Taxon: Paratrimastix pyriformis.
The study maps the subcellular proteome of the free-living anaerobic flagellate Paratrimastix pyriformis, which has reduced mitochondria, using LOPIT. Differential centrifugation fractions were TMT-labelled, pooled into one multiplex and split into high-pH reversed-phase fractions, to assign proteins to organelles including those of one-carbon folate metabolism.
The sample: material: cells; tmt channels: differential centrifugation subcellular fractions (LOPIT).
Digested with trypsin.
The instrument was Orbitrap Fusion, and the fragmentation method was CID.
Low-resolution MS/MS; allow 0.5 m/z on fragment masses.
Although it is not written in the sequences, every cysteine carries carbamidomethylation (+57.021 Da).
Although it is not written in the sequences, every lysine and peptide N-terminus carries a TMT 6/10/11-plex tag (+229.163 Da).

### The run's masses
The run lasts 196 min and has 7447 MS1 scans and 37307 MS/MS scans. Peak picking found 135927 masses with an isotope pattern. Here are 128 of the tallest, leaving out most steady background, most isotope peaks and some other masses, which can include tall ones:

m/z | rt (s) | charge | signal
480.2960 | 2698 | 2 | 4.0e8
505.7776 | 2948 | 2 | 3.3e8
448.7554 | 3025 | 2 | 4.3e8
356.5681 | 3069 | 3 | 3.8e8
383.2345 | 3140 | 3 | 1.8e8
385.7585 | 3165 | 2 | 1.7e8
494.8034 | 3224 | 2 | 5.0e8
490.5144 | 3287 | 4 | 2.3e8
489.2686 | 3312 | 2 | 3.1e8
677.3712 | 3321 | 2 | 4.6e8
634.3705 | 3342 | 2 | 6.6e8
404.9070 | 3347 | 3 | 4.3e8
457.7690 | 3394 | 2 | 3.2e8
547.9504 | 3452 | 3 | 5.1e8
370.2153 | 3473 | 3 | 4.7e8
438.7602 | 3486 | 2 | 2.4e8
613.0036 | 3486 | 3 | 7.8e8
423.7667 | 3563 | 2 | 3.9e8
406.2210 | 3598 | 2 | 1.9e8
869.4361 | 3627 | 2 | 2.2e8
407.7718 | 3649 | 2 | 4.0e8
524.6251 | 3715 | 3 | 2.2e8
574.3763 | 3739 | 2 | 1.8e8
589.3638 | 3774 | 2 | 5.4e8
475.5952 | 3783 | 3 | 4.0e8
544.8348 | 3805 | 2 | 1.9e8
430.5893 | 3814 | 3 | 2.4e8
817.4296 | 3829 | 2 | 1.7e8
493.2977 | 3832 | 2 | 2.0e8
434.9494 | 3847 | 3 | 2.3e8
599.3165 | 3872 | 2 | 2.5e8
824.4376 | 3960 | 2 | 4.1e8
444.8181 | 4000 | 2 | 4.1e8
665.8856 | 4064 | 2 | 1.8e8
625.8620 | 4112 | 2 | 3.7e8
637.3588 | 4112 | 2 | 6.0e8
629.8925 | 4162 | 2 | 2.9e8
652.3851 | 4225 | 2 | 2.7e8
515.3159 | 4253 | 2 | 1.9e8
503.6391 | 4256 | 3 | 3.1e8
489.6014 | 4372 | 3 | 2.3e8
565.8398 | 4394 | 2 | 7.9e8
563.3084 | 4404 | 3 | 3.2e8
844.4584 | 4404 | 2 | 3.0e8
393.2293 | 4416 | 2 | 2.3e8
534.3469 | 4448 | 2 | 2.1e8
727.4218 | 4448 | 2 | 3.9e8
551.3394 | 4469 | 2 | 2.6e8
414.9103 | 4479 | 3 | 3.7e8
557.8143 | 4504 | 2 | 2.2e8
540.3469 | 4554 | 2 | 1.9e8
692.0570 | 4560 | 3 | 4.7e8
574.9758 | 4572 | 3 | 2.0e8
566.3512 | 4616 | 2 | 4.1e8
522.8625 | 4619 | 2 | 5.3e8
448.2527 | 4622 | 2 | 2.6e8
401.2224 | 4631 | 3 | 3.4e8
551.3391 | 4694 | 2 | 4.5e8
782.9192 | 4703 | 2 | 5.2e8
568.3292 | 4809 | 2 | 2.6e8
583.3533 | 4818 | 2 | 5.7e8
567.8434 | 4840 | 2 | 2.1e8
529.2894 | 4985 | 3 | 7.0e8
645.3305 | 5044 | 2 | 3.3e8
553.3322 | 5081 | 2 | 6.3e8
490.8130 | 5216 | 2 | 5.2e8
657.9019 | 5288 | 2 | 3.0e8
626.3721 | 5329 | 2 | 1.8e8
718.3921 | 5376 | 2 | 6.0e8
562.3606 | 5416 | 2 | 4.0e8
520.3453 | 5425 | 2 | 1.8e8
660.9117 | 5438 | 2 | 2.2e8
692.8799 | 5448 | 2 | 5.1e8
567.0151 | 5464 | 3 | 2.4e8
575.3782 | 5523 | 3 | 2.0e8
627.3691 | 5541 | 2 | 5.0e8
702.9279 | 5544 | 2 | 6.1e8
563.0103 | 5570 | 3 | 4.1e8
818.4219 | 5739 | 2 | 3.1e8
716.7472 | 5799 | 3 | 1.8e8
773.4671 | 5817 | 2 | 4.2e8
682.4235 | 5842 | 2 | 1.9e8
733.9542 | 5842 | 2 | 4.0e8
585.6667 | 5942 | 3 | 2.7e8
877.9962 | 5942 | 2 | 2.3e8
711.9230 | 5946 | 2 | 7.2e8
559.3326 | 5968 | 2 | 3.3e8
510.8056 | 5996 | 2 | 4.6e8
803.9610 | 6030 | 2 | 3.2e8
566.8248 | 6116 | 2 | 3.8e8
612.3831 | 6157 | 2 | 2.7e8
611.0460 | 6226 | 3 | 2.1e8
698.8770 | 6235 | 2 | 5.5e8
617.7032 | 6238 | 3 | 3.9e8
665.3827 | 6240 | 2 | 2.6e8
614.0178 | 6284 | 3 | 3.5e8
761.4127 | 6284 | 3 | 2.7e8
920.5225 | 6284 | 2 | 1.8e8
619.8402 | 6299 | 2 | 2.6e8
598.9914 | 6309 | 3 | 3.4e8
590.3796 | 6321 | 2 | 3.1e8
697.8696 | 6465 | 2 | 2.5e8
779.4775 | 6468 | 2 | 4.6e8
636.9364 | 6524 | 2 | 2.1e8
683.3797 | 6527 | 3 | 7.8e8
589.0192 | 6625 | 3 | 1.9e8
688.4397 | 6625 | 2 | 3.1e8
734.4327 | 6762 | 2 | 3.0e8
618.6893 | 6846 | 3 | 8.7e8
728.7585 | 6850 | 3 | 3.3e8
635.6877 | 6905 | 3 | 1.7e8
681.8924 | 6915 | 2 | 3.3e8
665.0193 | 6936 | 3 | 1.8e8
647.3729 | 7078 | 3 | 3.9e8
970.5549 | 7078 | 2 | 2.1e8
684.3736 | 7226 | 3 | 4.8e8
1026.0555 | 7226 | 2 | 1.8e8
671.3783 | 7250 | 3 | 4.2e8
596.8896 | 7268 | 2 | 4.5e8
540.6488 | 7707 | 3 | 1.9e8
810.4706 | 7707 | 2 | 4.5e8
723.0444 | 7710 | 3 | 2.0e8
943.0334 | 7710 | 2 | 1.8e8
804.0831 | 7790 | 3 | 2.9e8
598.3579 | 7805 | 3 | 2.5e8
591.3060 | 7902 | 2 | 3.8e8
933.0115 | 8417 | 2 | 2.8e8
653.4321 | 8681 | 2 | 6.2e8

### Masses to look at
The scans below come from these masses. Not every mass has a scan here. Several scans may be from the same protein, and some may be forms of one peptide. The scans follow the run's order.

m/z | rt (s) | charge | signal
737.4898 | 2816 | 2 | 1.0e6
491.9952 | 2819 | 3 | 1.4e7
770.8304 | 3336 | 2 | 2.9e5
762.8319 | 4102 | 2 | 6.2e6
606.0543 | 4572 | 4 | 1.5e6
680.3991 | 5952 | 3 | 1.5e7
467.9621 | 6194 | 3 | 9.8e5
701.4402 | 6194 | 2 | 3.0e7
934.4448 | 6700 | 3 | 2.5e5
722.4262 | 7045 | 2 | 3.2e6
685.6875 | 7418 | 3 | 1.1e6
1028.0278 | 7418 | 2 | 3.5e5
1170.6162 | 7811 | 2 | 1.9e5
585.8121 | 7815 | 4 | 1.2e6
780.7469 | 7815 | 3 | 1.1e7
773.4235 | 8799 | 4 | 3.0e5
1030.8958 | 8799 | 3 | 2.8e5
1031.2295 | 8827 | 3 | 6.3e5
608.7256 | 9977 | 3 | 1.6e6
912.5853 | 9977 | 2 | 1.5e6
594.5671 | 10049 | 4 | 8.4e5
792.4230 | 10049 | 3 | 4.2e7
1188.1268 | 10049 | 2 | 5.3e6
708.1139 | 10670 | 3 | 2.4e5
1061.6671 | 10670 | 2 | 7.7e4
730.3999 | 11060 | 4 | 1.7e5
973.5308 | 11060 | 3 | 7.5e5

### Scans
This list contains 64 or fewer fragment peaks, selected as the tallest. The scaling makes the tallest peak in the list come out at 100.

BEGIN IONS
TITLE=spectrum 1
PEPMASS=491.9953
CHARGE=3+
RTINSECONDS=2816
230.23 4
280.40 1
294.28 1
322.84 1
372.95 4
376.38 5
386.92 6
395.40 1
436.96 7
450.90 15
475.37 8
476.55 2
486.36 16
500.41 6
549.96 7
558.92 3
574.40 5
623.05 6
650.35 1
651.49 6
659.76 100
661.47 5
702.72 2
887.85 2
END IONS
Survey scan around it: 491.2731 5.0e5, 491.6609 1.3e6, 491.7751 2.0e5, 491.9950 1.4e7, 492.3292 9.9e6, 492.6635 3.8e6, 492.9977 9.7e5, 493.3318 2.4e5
Peptide matches:
1. KGQQVVK, probability 99%
From: Pyruvate:ferredoxin oxidoreductase (PAPYR_5359, A0ABQ8UHW7)
Explained peaks: precursor-H2O³⁺ 486.36, b4²⁺ 450.90, y2 475.37, b6²⁺ 549.96, b3²⁺ 386.92, b5²⁺ 500.41, y1 376.38, y3 574.40, y4 702.72, y2 13C 476.55

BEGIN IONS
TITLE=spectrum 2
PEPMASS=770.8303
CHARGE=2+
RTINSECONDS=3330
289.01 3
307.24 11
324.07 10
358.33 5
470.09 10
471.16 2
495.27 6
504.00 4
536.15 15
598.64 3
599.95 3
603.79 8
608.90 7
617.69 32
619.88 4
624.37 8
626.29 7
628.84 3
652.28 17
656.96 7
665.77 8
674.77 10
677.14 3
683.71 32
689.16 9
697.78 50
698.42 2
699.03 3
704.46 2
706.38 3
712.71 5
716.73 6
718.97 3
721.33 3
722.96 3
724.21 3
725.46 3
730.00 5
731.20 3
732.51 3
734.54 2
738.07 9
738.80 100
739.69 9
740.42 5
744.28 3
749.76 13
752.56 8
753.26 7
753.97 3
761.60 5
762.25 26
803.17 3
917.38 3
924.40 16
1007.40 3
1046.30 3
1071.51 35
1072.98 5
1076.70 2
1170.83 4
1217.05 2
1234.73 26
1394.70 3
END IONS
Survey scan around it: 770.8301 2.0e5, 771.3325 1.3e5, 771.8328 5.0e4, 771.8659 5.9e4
Peptide matches:
1. QHENWM[+15.9949]YCQ, probability 99%
From: Pyruvate:ferredoxin oxidoreductase (PAPYR_5359, A0ABQ8UHW7)
Explained peaks: b8²⁺ 697.78, b6 1071.51, b7²⁺ 617.69, b7 1234.73, b5 924.40, b6²⁺ 536.15, y2 307.24, y3 470.09, b3 624.37, b2 495.27, b1 358.33, y7 1046.30, y6 917.38, y5 803.17, b8 1394.70, b4-NH3 721.33, y3 13C 471.16

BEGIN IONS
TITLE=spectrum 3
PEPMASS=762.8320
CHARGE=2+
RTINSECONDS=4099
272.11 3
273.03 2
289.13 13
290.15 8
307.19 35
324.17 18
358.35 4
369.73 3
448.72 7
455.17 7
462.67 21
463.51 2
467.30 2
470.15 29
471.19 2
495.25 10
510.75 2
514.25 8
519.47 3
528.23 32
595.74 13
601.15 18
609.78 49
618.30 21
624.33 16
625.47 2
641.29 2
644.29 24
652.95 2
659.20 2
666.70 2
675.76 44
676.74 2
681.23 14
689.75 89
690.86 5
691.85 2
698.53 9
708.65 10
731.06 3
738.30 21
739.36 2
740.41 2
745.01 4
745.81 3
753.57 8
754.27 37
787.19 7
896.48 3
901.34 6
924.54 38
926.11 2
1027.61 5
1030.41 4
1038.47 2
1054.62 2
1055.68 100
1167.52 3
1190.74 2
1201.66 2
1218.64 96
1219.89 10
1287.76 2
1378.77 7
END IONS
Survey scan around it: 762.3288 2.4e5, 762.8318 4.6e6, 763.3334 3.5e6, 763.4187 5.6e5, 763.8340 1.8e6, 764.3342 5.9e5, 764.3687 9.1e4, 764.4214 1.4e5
Compared with scan 2, the neutral mass is about 16.00 Da lighter. The peaks in common include that scan's b1, b2, b3, b5, y2 and y3. Moved by the same mass, divided by the ion's charge: scan 2's b6 to 1055.68, b6²⁺ to 528.23, b7 to 1218.64, b7²⁺ to 609.78, b8 to 1378.77.
Peptide matches:
1. QHENWMYCQ, probability 99%
From: Pyruvate:ferredoxin oxidoreductase (PAPYR_5359, A0ABQ8UHW7)
Explained peaks: b6 1055.68, b7 1218.64, b8²⁺ 689.75, b7²⁺ 609.78, b5 924.54, precursor-H2O²⁺ 754.27, y2 307.19, b6²⁺ 528.23, y3 470.15, b4 738.30, b5²⁺ 462.67, y4 601.15, b3 624.33, y2-H2O 289.13, b2 495.25, y5 787.19, b8 1378.77, y6 901.34, a6 1027.61, y7 1030.41, b1 358.35, y8 1167.52, a5 896.48, b6-NH3 1038.47, b4 13C 739.36, b3 13C 625.47, y3 13C 471.19, a2 467.30

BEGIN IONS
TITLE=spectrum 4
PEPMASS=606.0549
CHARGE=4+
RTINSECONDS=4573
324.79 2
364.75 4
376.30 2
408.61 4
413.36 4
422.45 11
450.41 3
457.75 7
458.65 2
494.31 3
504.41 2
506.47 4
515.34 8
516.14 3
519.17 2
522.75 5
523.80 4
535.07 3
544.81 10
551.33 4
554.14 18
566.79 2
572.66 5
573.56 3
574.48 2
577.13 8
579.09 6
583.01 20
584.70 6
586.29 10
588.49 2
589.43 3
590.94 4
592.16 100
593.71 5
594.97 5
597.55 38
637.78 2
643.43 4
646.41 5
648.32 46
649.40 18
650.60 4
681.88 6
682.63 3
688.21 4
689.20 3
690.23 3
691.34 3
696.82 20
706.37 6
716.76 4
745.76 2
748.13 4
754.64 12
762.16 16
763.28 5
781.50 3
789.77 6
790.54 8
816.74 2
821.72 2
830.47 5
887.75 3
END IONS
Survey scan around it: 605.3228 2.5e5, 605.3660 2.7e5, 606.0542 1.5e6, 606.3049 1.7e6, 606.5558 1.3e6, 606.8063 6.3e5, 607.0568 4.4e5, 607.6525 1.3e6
Peptide matches:
1. YLVTHADYVACHNPGYVGR, probability 99%
From: Pyruvate:ferredoxin oxidoreductase (PAPYR_5359, A0ABQ8UHW7)
Explained peaks: b13³⁺ 592.16, y6 648.32, y12²⁺ 696.82, y6 13C 649.40, b12³⁺ 554.14, y7 or b11²⁺ 762.16, y13²⁺ 754.64, b5²⁺ 422.45, b4 706.37, y5 551.33, y4 494.31

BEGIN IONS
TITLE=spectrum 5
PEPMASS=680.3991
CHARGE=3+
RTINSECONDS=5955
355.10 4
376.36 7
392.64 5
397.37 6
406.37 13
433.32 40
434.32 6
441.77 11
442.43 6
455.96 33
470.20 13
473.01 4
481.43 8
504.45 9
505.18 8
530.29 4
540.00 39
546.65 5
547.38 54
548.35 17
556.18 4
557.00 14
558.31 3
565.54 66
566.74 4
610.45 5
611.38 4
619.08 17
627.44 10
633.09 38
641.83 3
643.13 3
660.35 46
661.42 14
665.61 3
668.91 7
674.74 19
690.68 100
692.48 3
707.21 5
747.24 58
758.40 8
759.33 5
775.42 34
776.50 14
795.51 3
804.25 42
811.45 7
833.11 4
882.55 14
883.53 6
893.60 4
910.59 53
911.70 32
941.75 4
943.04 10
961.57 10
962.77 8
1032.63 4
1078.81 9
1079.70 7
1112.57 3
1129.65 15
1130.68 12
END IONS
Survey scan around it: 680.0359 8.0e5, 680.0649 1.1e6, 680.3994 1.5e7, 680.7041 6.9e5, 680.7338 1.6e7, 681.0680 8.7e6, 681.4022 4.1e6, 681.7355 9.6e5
Peptide matches:
1. RGLAPSVPAWDLNGK, probability 99%
From: Pyruvate:ferredoxin oxidoreductase (PAPYR_5359, A0ABQ8UHW7)
Explained peaks: b11²⁺ 690.68, y8²⁺ 565.54, b12²⁺ 747.24, y3 547.38, b7 910.59, y4 660.35, b13²⁺ 804.25, y2 433.32, b9²⁺ 540.00, b10²⁺ 633.09, y5 775.42, b7²⁺ 455.96, b7 13C 911.70, precursor-H2O³⁺ 674.74, y3 13C 548.35, y8 1129.65, y4 13C 661.42, y5 13C 776.50, b6²⁺ 406.37, y8 13C 1130.68, b4 627.44, y6 961.57, b9 1078.81, b8²⁺ 504.45, y5-NH3 758.40, y6²⁺ 481.43, b9 13C 1079.70, y1 376.36, b6 811.45, y2 13C 434.32, b4-NH3 610.45, y5-NH3 13C 759.33, y3-NH3 530.29, b7-NH3 893.60, y7 1032.63, y8-NH3 1112.57

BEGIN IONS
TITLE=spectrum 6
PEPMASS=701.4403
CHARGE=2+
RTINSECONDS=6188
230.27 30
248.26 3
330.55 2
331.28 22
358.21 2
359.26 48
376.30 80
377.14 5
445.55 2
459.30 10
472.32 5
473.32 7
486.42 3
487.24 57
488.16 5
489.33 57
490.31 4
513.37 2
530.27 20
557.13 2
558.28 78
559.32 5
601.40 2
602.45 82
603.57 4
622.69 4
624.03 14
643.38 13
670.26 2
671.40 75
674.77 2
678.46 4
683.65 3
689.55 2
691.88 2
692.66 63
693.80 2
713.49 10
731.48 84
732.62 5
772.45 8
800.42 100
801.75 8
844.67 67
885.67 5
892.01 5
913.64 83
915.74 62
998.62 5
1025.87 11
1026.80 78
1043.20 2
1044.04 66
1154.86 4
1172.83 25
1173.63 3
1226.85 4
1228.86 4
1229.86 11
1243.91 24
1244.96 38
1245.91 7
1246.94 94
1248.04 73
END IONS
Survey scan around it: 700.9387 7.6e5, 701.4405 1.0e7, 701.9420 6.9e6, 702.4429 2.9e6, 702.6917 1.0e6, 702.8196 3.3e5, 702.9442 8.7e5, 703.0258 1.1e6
Peptide matches:
1. EQAIELLK, probability 99%
From: Pyruvate:ferredoxin oxidoreductase (PAPYR_5359, A0ABQ8UHW7)
Explained peaks: b5 800.42, y4 731.48, b6 913.64, y3 602.45, y1 376.30, b3 558.28, b4 671.40, y5 844.67, precursor-H2O²⁺ 692.66, y6 915.74, b2 487.24, y2 489.33, b1 359.26, a1 331.28, a3 530.27, a4 643.38, y4-H2O 713.49, a2 459.30, a5 772.45, b3 13C 559.32, a7 998.62, y4 13C 732.62, y1 13C 377.14, b2 13C 488.16, y2-NH3 472.32, y3 13C 603.57, y2 13C 490.31, y1-H2O 358.21

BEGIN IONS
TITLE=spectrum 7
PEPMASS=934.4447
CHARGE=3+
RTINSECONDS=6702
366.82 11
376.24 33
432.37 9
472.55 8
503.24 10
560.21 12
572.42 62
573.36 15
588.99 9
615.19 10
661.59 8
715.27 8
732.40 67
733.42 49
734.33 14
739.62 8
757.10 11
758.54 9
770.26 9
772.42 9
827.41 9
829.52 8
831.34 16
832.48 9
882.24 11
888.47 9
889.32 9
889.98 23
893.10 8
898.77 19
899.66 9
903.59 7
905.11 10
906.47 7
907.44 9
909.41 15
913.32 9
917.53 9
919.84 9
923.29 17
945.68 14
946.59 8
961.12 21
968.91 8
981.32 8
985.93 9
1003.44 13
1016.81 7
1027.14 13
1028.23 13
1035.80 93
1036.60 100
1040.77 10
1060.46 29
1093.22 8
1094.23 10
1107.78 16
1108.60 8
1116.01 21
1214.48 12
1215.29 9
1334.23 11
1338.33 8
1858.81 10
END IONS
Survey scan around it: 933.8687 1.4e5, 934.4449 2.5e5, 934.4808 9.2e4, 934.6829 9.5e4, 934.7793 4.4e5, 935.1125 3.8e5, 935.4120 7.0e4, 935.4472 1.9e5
Peptide matches:
1. IQ[+0.9840]VSVMDCTGCGSCANVCPVK, probability 95%
From: Pyruvate:ferredoxin oxidoreductase (PAPYR_5359, A0ABQ8UHW7)
Explained peaks: b17²⁺ 1035.80, y4 732.40, y3 572.42, y1 376.24, y5 831.34, y3 13C 573.36, y6 945.68, b7 1003.44, y4²⁺ 366.82, b12²⁺ 770.26, y5 13C 832.48, b15-H2O²⁺ 919.84, b6 888.47, b16²⁺ 985.93, y8²⁺ 588.99, b5-H2O 739.62, y6 13C 946.59, y7 1016.81

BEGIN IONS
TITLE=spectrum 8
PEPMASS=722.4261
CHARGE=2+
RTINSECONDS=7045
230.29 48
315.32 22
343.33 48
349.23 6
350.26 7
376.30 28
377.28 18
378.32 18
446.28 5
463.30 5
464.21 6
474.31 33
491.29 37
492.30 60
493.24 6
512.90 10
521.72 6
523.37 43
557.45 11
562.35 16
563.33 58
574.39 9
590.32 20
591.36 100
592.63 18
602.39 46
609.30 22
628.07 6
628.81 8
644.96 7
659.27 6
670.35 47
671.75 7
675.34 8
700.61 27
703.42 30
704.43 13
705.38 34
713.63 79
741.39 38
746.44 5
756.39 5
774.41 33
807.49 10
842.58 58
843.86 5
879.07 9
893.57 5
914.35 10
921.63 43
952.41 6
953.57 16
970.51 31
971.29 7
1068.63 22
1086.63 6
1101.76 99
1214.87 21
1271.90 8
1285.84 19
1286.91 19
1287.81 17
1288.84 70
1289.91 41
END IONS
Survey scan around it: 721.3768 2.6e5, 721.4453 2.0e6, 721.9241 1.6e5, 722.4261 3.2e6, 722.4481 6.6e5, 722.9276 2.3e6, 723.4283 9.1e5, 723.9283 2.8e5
Peptide matches:
1. IMQTAFFK, probability 99%
From: Pyruvate:ferredoxin oxidoreductase (PAPYR_5359, A0ABQ8UHW7)
Explained peaks: y7 1101.76, precursor-H2O²⁺ 713.63, y5 842.58, b1 343.33, y3 670.35, b3 602.39, y2 523.37, b6 921.63, y4 741.39, b2 474.31, b5 774.41, y6 970.51, b4 703.42, y1 376.30, b7 1068.63, a1 315.32, y6-NH3 953.57, b4 13C 704.43, a3 574.39, a6 893.57, b5-H2O 756.39, a5 746.44, a2 446.28

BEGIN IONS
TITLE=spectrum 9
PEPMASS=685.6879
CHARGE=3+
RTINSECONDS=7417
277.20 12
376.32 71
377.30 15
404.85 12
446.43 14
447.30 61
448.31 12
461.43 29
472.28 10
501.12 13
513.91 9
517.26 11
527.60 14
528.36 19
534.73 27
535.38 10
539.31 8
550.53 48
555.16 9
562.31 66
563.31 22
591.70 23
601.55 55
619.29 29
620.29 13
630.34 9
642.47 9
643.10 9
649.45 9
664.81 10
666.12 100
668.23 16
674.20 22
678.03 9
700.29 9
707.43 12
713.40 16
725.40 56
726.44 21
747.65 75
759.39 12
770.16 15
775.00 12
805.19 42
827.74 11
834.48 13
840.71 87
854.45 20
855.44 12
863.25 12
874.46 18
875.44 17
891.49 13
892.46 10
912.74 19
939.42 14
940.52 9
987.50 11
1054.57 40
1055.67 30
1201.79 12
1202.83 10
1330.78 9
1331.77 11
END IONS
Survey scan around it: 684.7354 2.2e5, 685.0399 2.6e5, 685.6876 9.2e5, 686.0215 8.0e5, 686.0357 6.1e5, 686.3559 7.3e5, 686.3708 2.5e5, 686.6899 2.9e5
Peptide matches:
1. ELFSQGYFEYDAK, probability 99%
From: Pyruvate:ferredoxin oxidoreductase (PAPYR_5359, A0ABQ8UHW7)
Explained peaks: b9²⁺ 666.12, b12²⁺ 840.71, b10²⁺ 747.65, y1 376.32, y3 562.31, y2 447.30, y4 725.40, b8²⁺ 601.55, b11²⁺ 805.19, b7 1054.57, b7 13C 1055.67, b3 619.29, y3 13C 563.31, y4 13C 726.44, y5 854.45, y1 13C 377.30, b6²⁺ 446.43, b3 13C 620.29, b5 834.48, y6²⁺ 501.12, b6 891.49, y5 13C 855.44, y2 13C 448.31, y4-H2O 707.43, b2 472.28, b9 1330.78

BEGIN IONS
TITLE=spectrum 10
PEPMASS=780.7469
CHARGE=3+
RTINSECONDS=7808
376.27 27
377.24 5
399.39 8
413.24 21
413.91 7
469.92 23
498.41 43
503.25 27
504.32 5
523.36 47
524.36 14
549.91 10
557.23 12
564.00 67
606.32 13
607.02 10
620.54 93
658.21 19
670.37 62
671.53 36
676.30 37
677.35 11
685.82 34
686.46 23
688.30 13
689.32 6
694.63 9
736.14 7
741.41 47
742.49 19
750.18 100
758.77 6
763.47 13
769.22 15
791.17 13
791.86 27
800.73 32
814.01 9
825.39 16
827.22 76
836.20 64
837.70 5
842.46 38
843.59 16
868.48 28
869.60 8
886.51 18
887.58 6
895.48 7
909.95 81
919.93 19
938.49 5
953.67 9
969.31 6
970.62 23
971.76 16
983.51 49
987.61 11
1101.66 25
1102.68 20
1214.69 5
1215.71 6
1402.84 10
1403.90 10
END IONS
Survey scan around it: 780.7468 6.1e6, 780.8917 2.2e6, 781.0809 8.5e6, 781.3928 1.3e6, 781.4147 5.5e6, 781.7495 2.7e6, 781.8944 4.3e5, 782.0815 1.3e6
Against scan 8, this peptide measures about 896.38 Da heavier. The peaks in common include scan 8's y1, y2, y3, y4, y5, y6 and y7.
Peptide matches:
1. TGN[+0.9840]GQHIGMIMQTAFFK, probability 90%
From: Pyruvate:ferredoxin oxidoreductase (PAPYR_5359, A0ABQ8UHW7)
Explained peaks: b12²⁺ 750.18, b10²⁺ 620.54, y12²⁺ 827.22, b9²⁺ 564.00, b14²⁺ 836.20, y3 670.37, y4 741.41, y2 523.36, b8²⁺ 498.41, y5 842.46, b11²⁺ 685.82, b13²⁺ 800.73, b3 503.25, b13-NH3²⁺ or b13-H2O²⁺ 791.86, y1 376.27, y7 1101.66, y6 970.62, b7²⁺ 469.92, b6²⁺ 413.24, y7 13C 1102.68, y4 13C 742.49, y14²⁺ 919.93, b6 825.39, y6 13C 971.76, y5 13C 843.59, y2 13C 524.36, b5 688.30, y10 13C 1403.90, y10 1402.84, y11²⁺ 758.77, b5 13C 689.32, b7 938.49, y8 1214.69, y1 13C 377.24, b3 13C 504.32

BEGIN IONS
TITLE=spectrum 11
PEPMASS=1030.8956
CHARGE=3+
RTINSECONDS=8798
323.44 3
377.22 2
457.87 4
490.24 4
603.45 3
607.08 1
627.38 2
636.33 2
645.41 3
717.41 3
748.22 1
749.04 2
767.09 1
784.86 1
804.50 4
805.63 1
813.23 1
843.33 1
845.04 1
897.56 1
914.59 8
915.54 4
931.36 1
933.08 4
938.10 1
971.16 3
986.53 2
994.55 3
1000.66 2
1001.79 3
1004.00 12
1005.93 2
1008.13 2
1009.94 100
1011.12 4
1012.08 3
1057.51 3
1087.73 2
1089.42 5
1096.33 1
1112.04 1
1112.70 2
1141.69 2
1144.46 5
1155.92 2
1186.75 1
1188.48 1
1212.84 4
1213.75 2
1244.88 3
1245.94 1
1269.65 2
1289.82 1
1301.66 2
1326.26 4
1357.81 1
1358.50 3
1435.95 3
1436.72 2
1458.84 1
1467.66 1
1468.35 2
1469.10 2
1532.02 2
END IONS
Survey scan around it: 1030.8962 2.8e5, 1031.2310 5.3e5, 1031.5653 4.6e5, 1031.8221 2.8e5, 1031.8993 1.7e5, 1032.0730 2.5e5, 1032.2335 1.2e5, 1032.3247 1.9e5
Peptide matches:
1. FLLNSPWTTIEAM[+15.9949]EANLPGDLKR, probability 99%
From: Pyruvate:ferredoxin oxidoreductase (PAPYR_5359, A0ABQ8UHW7)
Explained peaks: y6 914.59, y9 1212.84, b2 490.24, y6²⁺ 457.87, b5 804.50, y6 13C 915.54, y20²⁺ 1244.88, b3 603.45, b4 717.41, y3²⁺ 323.44, y3-H2O 627.38, y9 13C 1213.75, b11 1532.02, b5 13C 805.63

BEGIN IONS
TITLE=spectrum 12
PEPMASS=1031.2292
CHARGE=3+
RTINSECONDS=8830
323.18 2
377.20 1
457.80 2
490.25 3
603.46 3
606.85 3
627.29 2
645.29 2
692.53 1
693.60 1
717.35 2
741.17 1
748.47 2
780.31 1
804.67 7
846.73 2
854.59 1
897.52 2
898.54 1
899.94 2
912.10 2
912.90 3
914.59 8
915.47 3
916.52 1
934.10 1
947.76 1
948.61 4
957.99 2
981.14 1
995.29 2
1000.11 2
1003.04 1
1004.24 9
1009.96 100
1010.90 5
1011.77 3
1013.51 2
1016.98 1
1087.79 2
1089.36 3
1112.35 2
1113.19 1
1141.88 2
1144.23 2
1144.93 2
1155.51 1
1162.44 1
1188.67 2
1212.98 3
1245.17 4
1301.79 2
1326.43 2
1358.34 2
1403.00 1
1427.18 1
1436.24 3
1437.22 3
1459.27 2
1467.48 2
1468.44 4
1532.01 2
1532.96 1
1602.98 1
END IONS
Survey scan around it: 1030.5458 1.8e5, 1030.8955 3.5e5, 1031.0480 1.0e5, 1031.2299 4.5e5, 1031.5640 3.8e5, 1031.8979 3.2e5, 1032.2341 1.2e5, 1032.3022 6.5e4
Peptide matches:
1. FLLNSPWTTIEAM[+15.9949]EANLPGDLKR as its M+1 isotope, probability 98%
From: Pyruvate:ferredoxin oxidoreductase (PAPYR_5359, A0ABQ8UHW7)
Explained peaks: y6 914.59, b5 804.67, y9 1212.98, b2 490.25, y6 13C 915.47, y9²⁺ 606.85, b17²⁺ 1089.36, b3 603.46, b8 1188.67, y3²⁺ 323.18, y6²⁺ 457.80, y8 1141.88

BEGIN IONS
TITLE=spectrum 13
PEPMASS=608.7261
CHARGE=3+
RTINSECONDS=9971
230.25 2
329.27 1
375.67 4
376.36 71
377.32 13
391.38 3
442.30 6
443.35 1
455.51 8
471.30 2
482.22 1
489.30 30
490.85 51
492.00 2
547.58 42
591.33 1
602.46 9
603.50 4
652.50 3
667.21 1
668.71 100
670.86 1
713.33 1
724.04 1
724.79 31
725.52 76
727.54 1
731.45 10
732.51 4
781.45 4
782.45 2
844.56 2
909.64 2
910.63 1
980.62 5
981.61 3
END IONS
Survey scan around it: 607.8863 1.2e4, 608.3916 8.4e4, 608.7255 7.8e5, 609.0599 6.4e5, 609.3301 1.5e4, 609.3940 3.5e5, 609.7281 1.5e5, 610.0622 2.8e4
Relative to scan 6, the neutral mass is about 422.29 Da heavier. Shared peaks include that scan's y1, y2, y3, y4 and y5. Shifted by that mass: that scan's b1 to 781.45 (b5 here), b2 to 909.64 (b6 here), b3 to 980.62 (b7 here).
Peptide matches:
1. VIPLEQAIELLK, probability 99%
From: Pyruvate:ferredoxin oxidoreductase (PAPYR_5359, A0ABQ8UHW7)
Explained peaks: b10²⁺ 668.71, y1 376.36, b7²⁺ 490.85, b8²⁺ 547.58, b11²⁺ 724.79, y2 489.30, y1 13C 377.32, y4 731.45, y3 602.46, b6²⁺ 455.51, b2 442.30, b7 980.62, y4 13C 732.51, b5 781.45, y3 13C 603.50, b4 652.50, b5²⁺ 391.38, b7 13C 981.61, y2-H2O 471.30, b6 909.64, b5 13C 782.45, y5 844.56, b6 13C 910.63, b1 329.27, b2 13C 443.35

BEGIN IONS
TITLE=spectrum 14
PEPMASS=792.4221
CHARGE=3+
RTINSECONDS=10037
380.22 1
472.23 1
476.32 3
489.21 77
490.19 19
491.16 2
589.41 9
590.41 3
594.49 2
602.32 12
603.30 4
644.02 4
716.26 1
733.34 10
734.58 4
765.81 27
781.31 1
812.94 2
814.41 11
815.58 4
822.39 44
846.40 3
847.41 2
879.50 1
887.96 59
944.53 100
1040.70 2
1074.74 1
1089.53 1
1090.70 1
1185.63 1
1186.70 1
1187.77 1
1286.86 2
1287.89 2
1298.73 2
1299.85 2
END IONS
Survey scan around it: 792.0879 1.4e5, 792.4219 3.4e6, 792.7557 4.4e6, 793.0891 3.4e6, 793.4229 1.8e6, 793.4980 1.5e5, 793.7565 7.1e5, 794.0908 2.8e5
Peptide matches:
1. FVLPGAPEFVNEIMIPCGR, probability 99%
From: Pyruvate:ferredoxin oxidoreductase (PAPYR_5359, A0ABQ8UHW7)
Explained peaks: y4 489.21, b14²⁺ 887.96, b13²⁺ 822.39, b12²⁺ 765.81, y4 13C 490.19, y5 602.32, b6 814.41, y6 733.34, b3 589.41, y5 13C 603.30, b6 13C 815.58, b10²⁺ 644.02, y7 846.40, b2 476.32, b3 13C 590.41, b10 1286.86, b9²⁺ 594.49, y7 13C 847.41, b10 13C 1287.89, y9 1089.53

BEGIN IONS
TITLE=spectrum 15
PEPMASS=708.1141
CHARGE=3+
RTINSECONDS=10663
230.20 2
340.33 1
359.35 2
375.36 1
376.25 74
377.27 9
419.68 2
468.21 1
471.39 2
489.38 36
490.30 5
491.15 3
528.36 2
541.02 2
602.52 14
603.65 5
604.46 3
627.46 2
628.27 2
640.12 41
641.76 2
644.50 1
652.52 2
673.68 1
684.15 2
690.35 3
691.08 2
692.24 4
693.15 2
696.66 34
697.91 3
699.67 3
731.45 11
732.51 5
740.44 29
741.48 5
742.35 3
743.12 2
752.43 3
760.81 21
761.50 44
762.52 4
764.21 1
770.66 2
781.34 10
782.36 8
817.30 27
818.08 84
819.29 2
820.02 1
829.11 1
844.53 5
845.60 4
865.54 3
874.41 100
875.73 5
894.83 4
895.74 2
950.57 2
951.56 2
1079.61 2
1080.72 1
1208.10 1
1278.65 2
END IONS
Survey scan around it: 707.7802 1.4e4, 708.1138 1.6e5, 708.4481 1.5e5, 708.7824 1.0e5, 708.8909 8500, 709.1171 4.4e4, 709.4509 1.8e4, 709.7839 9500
Compared with scan 13, the neutral mass is about 298.16 Da heavier. Shared peaks include scan 13's y1, y2, y3, y4 and y5. Shifted by that mass, divided by the ion's charge: that scan's b2 to 740.44 (b5 here), b4 to 950.57 (b7 here), b5 to 1079.61 (b8 here), b7²⁺ to 640.12 (b10²⁺ here), b8²⁺ to 696.66 (b11²⁺ here).
Peptide matches:
1. LANVIPLEQAIELLK, probability 99%
From: Pyruvate:ferredoxin oxidoreductase (PAPYR_5359, A0ABQ8UHW7)
Explained peaks: b14²⁺ 874.41, y1 376.25, b10²⁺ 640.12, y2 489.38, b11²⁺ 696.66, b5 740.44, b13²⁺ 817.30, b12²⁺ 760.81, y3 602.52, y4 731.45, y1 13C 377.27, y2 13C 490.30, y4 13C 732.51, y5 844.53, y3 13C 603.65, b5 13C 741.48, y5 13C 845.60, b8 1079.61, b3 528.36, b7 950.57, b8 13C 1080.72

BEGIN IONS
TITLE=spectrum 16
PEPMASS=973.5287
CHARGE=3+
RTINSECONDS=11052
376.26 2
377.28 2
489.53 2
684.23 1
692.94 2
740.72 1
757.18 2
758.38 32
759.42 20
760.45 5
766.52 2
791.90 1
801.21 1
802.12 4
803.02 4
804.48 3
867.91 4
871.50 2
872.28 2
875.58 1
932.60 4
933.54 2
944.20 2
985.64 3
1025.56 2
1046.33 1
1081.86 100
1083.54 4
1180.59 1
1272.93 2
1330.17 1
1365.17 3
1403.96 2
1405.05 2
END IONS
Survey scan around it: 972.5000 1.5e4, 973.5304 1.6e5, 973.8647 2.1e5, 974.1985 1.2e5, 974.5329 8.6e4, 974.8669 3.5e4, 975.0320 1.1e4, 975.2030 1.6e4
Peptide matches:
1. FLLNSPWTTIEAMEANLPGDLK, probability 90%
From: Pyruvate:ferredoxin oxidoreductase (PAPYR_5359, A0ABQ8UHW7)
Explained peaks: y5 758.38, y5 13C 759.42, b12²⁺ 802.12, b13²⁺ 867.91, y7 985.64, b5 804.48, y6 871.50, b1 377.28

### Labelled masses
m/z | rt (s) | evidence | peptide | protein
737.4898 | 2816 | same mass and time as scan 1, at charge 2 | KGQQVVK | Pyruvate:ferredoxin oxidoreductase (A0ABQ8UHW7)
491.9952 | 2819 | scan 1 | KGQQVVK | Pyruvate:ferredoxin oxidoreductase (A0ABQ8UHW7)
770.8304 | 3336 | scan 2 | QHENWM[+15.9949]YCQ | Pyruvate:ferredoxin oxidoreductase (A0ABQ8UHW7)
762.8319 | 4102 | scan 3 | QHENWMYCQ | Pyruvate:ferredoxin oxidoreductase (A0ABQ8UHW7)
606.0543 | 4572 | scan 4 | YLVTHADYVACHNPGYVGR | Pyruvate:ferredoxin oxidoreductase (A0ABQ8UHW7)
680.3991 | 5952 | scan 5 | RGLAPSVPAWDLNGK | Pyruvate:ferredoxin oxidoreductase (A0ABQ8UHW7)
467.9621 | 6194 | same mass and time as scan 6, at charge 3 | EQAIELLK | Pyruvate:ferredoxin oxidoreductase (A0ABQ8UHW7)
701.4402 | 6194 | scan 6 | EQAIELLK | Pyruvate:ferredoxin oxidoreductase (A0ABQ8UHW7)
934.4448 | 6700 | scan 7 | IQ[+0.9840]VSVMDCTGCGSCANVCPVK | Pyruvate:ferredoxin oxidoreductase (A0ABQ8UHW7)
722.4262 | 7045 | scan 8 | IMQTAFFK | Pyruvate:ferredoxin oxidoreductase (A0ABQ8UHW7)
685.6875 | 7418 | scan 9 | ELFSQGYFEYDAK | Pyruvate:ferredoxin oxidoreductase (A0ABQ8UHW7)
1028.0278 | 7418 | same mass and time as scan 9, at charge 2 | ELFSQGYFEYDAK | Pyruvate:ferredoxin oxidoreductase (A0ABQ8UHW7)
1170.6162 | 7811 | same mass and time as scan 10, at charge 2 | TGN[+0.9840]GQHIGMIMQTAFFK | Pyruvate:ferredoxin oxidoreductase (A0ABQ8UHW7)
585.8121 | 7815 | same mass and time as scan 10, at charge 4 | TGN[+0.9840]GQHIGMIMQTAFFK | Pyruvate:ferredoxin oxidoreductase (A0ABQ8UHW7)
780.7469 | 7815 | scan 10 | TGN[+0.9840]GQHIGMIMQTAFFK | Pyruvate:ferredoxin oxidoreductase (A0ABQ8UHW7)
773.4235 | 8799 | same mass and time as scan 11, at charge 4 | FLLNSPWTTIEAM[+15.9949]EANLPGDLKR | Pyruvate:ferredoxin oxidoreductase (A0ABQ8UHW7)
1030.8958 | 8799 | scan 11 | FLLNSPWTTIEAM[+15.9949]EANLPGDLKR | Pyruvate:ferredoxin oxidoreductase (A0ABQ8UHW7)
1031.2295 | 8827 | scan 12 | FLLNSPWTTIEAM[+15.9949]EANLPGDLKR as its M+1 isotope | Pyruvate:ferredoxin oxidoreductase (A0ABQ8UHW7)
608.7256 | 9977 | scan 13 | VIPLEQAIELLK | Pyruvate:ferredoxin oxidoreductase (A0ABQ8UHW7)
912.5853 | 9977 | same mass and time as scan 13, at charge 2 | VIPLEQAIELLK | Pyruvate:ferredoxin oxidoreductase (A0ABQ8UHW7)
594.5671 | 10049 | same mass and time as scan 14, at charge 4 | FVLPGAPEFVNEIMIPCGR | Pyruvate:ferredoxin oxidoreductase (A0ABQ8UHW7)
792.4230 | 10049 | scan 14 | FVLPGAPEFVNEIMIPCGR | Pyruvate:ferredoxin oxidoreductase (A0ABQ8UHW7)
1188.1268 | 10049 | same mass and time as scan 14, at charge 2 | FVLPGAPEFVNEIMIPCGR | Pyruvate:ferredoxin oxidoreductase (A0ABQ8UHW7)
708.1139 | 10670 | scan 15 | LANVIPLEQAIELLK | Pyruvate:ferredoxin oxidoreductase (A0ABQ8UHW7)
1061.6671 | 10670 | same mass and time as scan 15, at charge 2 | LANVIPLEQAIELLK | Pyruvate:ferredoxin oxidoreductase (A0ABQ8UHW7)
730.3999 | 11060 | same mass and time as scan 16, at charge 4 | FLLNSPWTTIEAMEANLPGDLK | Pyruvate:ferredoxin oxidoreductase (A0ABQ8UHW7)
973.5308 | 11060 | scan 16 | FLLNSPWTTIEAMEANLPGDLK | Pyruvate:ferredoxin oxidoreductase (A0ABQ8UHW7)

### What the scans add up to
- Scans 1, 2, 3, 4, 5, 6, 7, 8, 9, 10, 11, 12, 13, 14, 15 and 16: 14 peptides of Pyruvate:ferredoxin oxidoreductase (PAPYR_5359, A0ABQ8UHW7). These scans cover residues 444-456, 477-495, 508-530, 551-582, 592-598, 629-647, 677-691, 743-763 and 776-784 of its 1200 residues.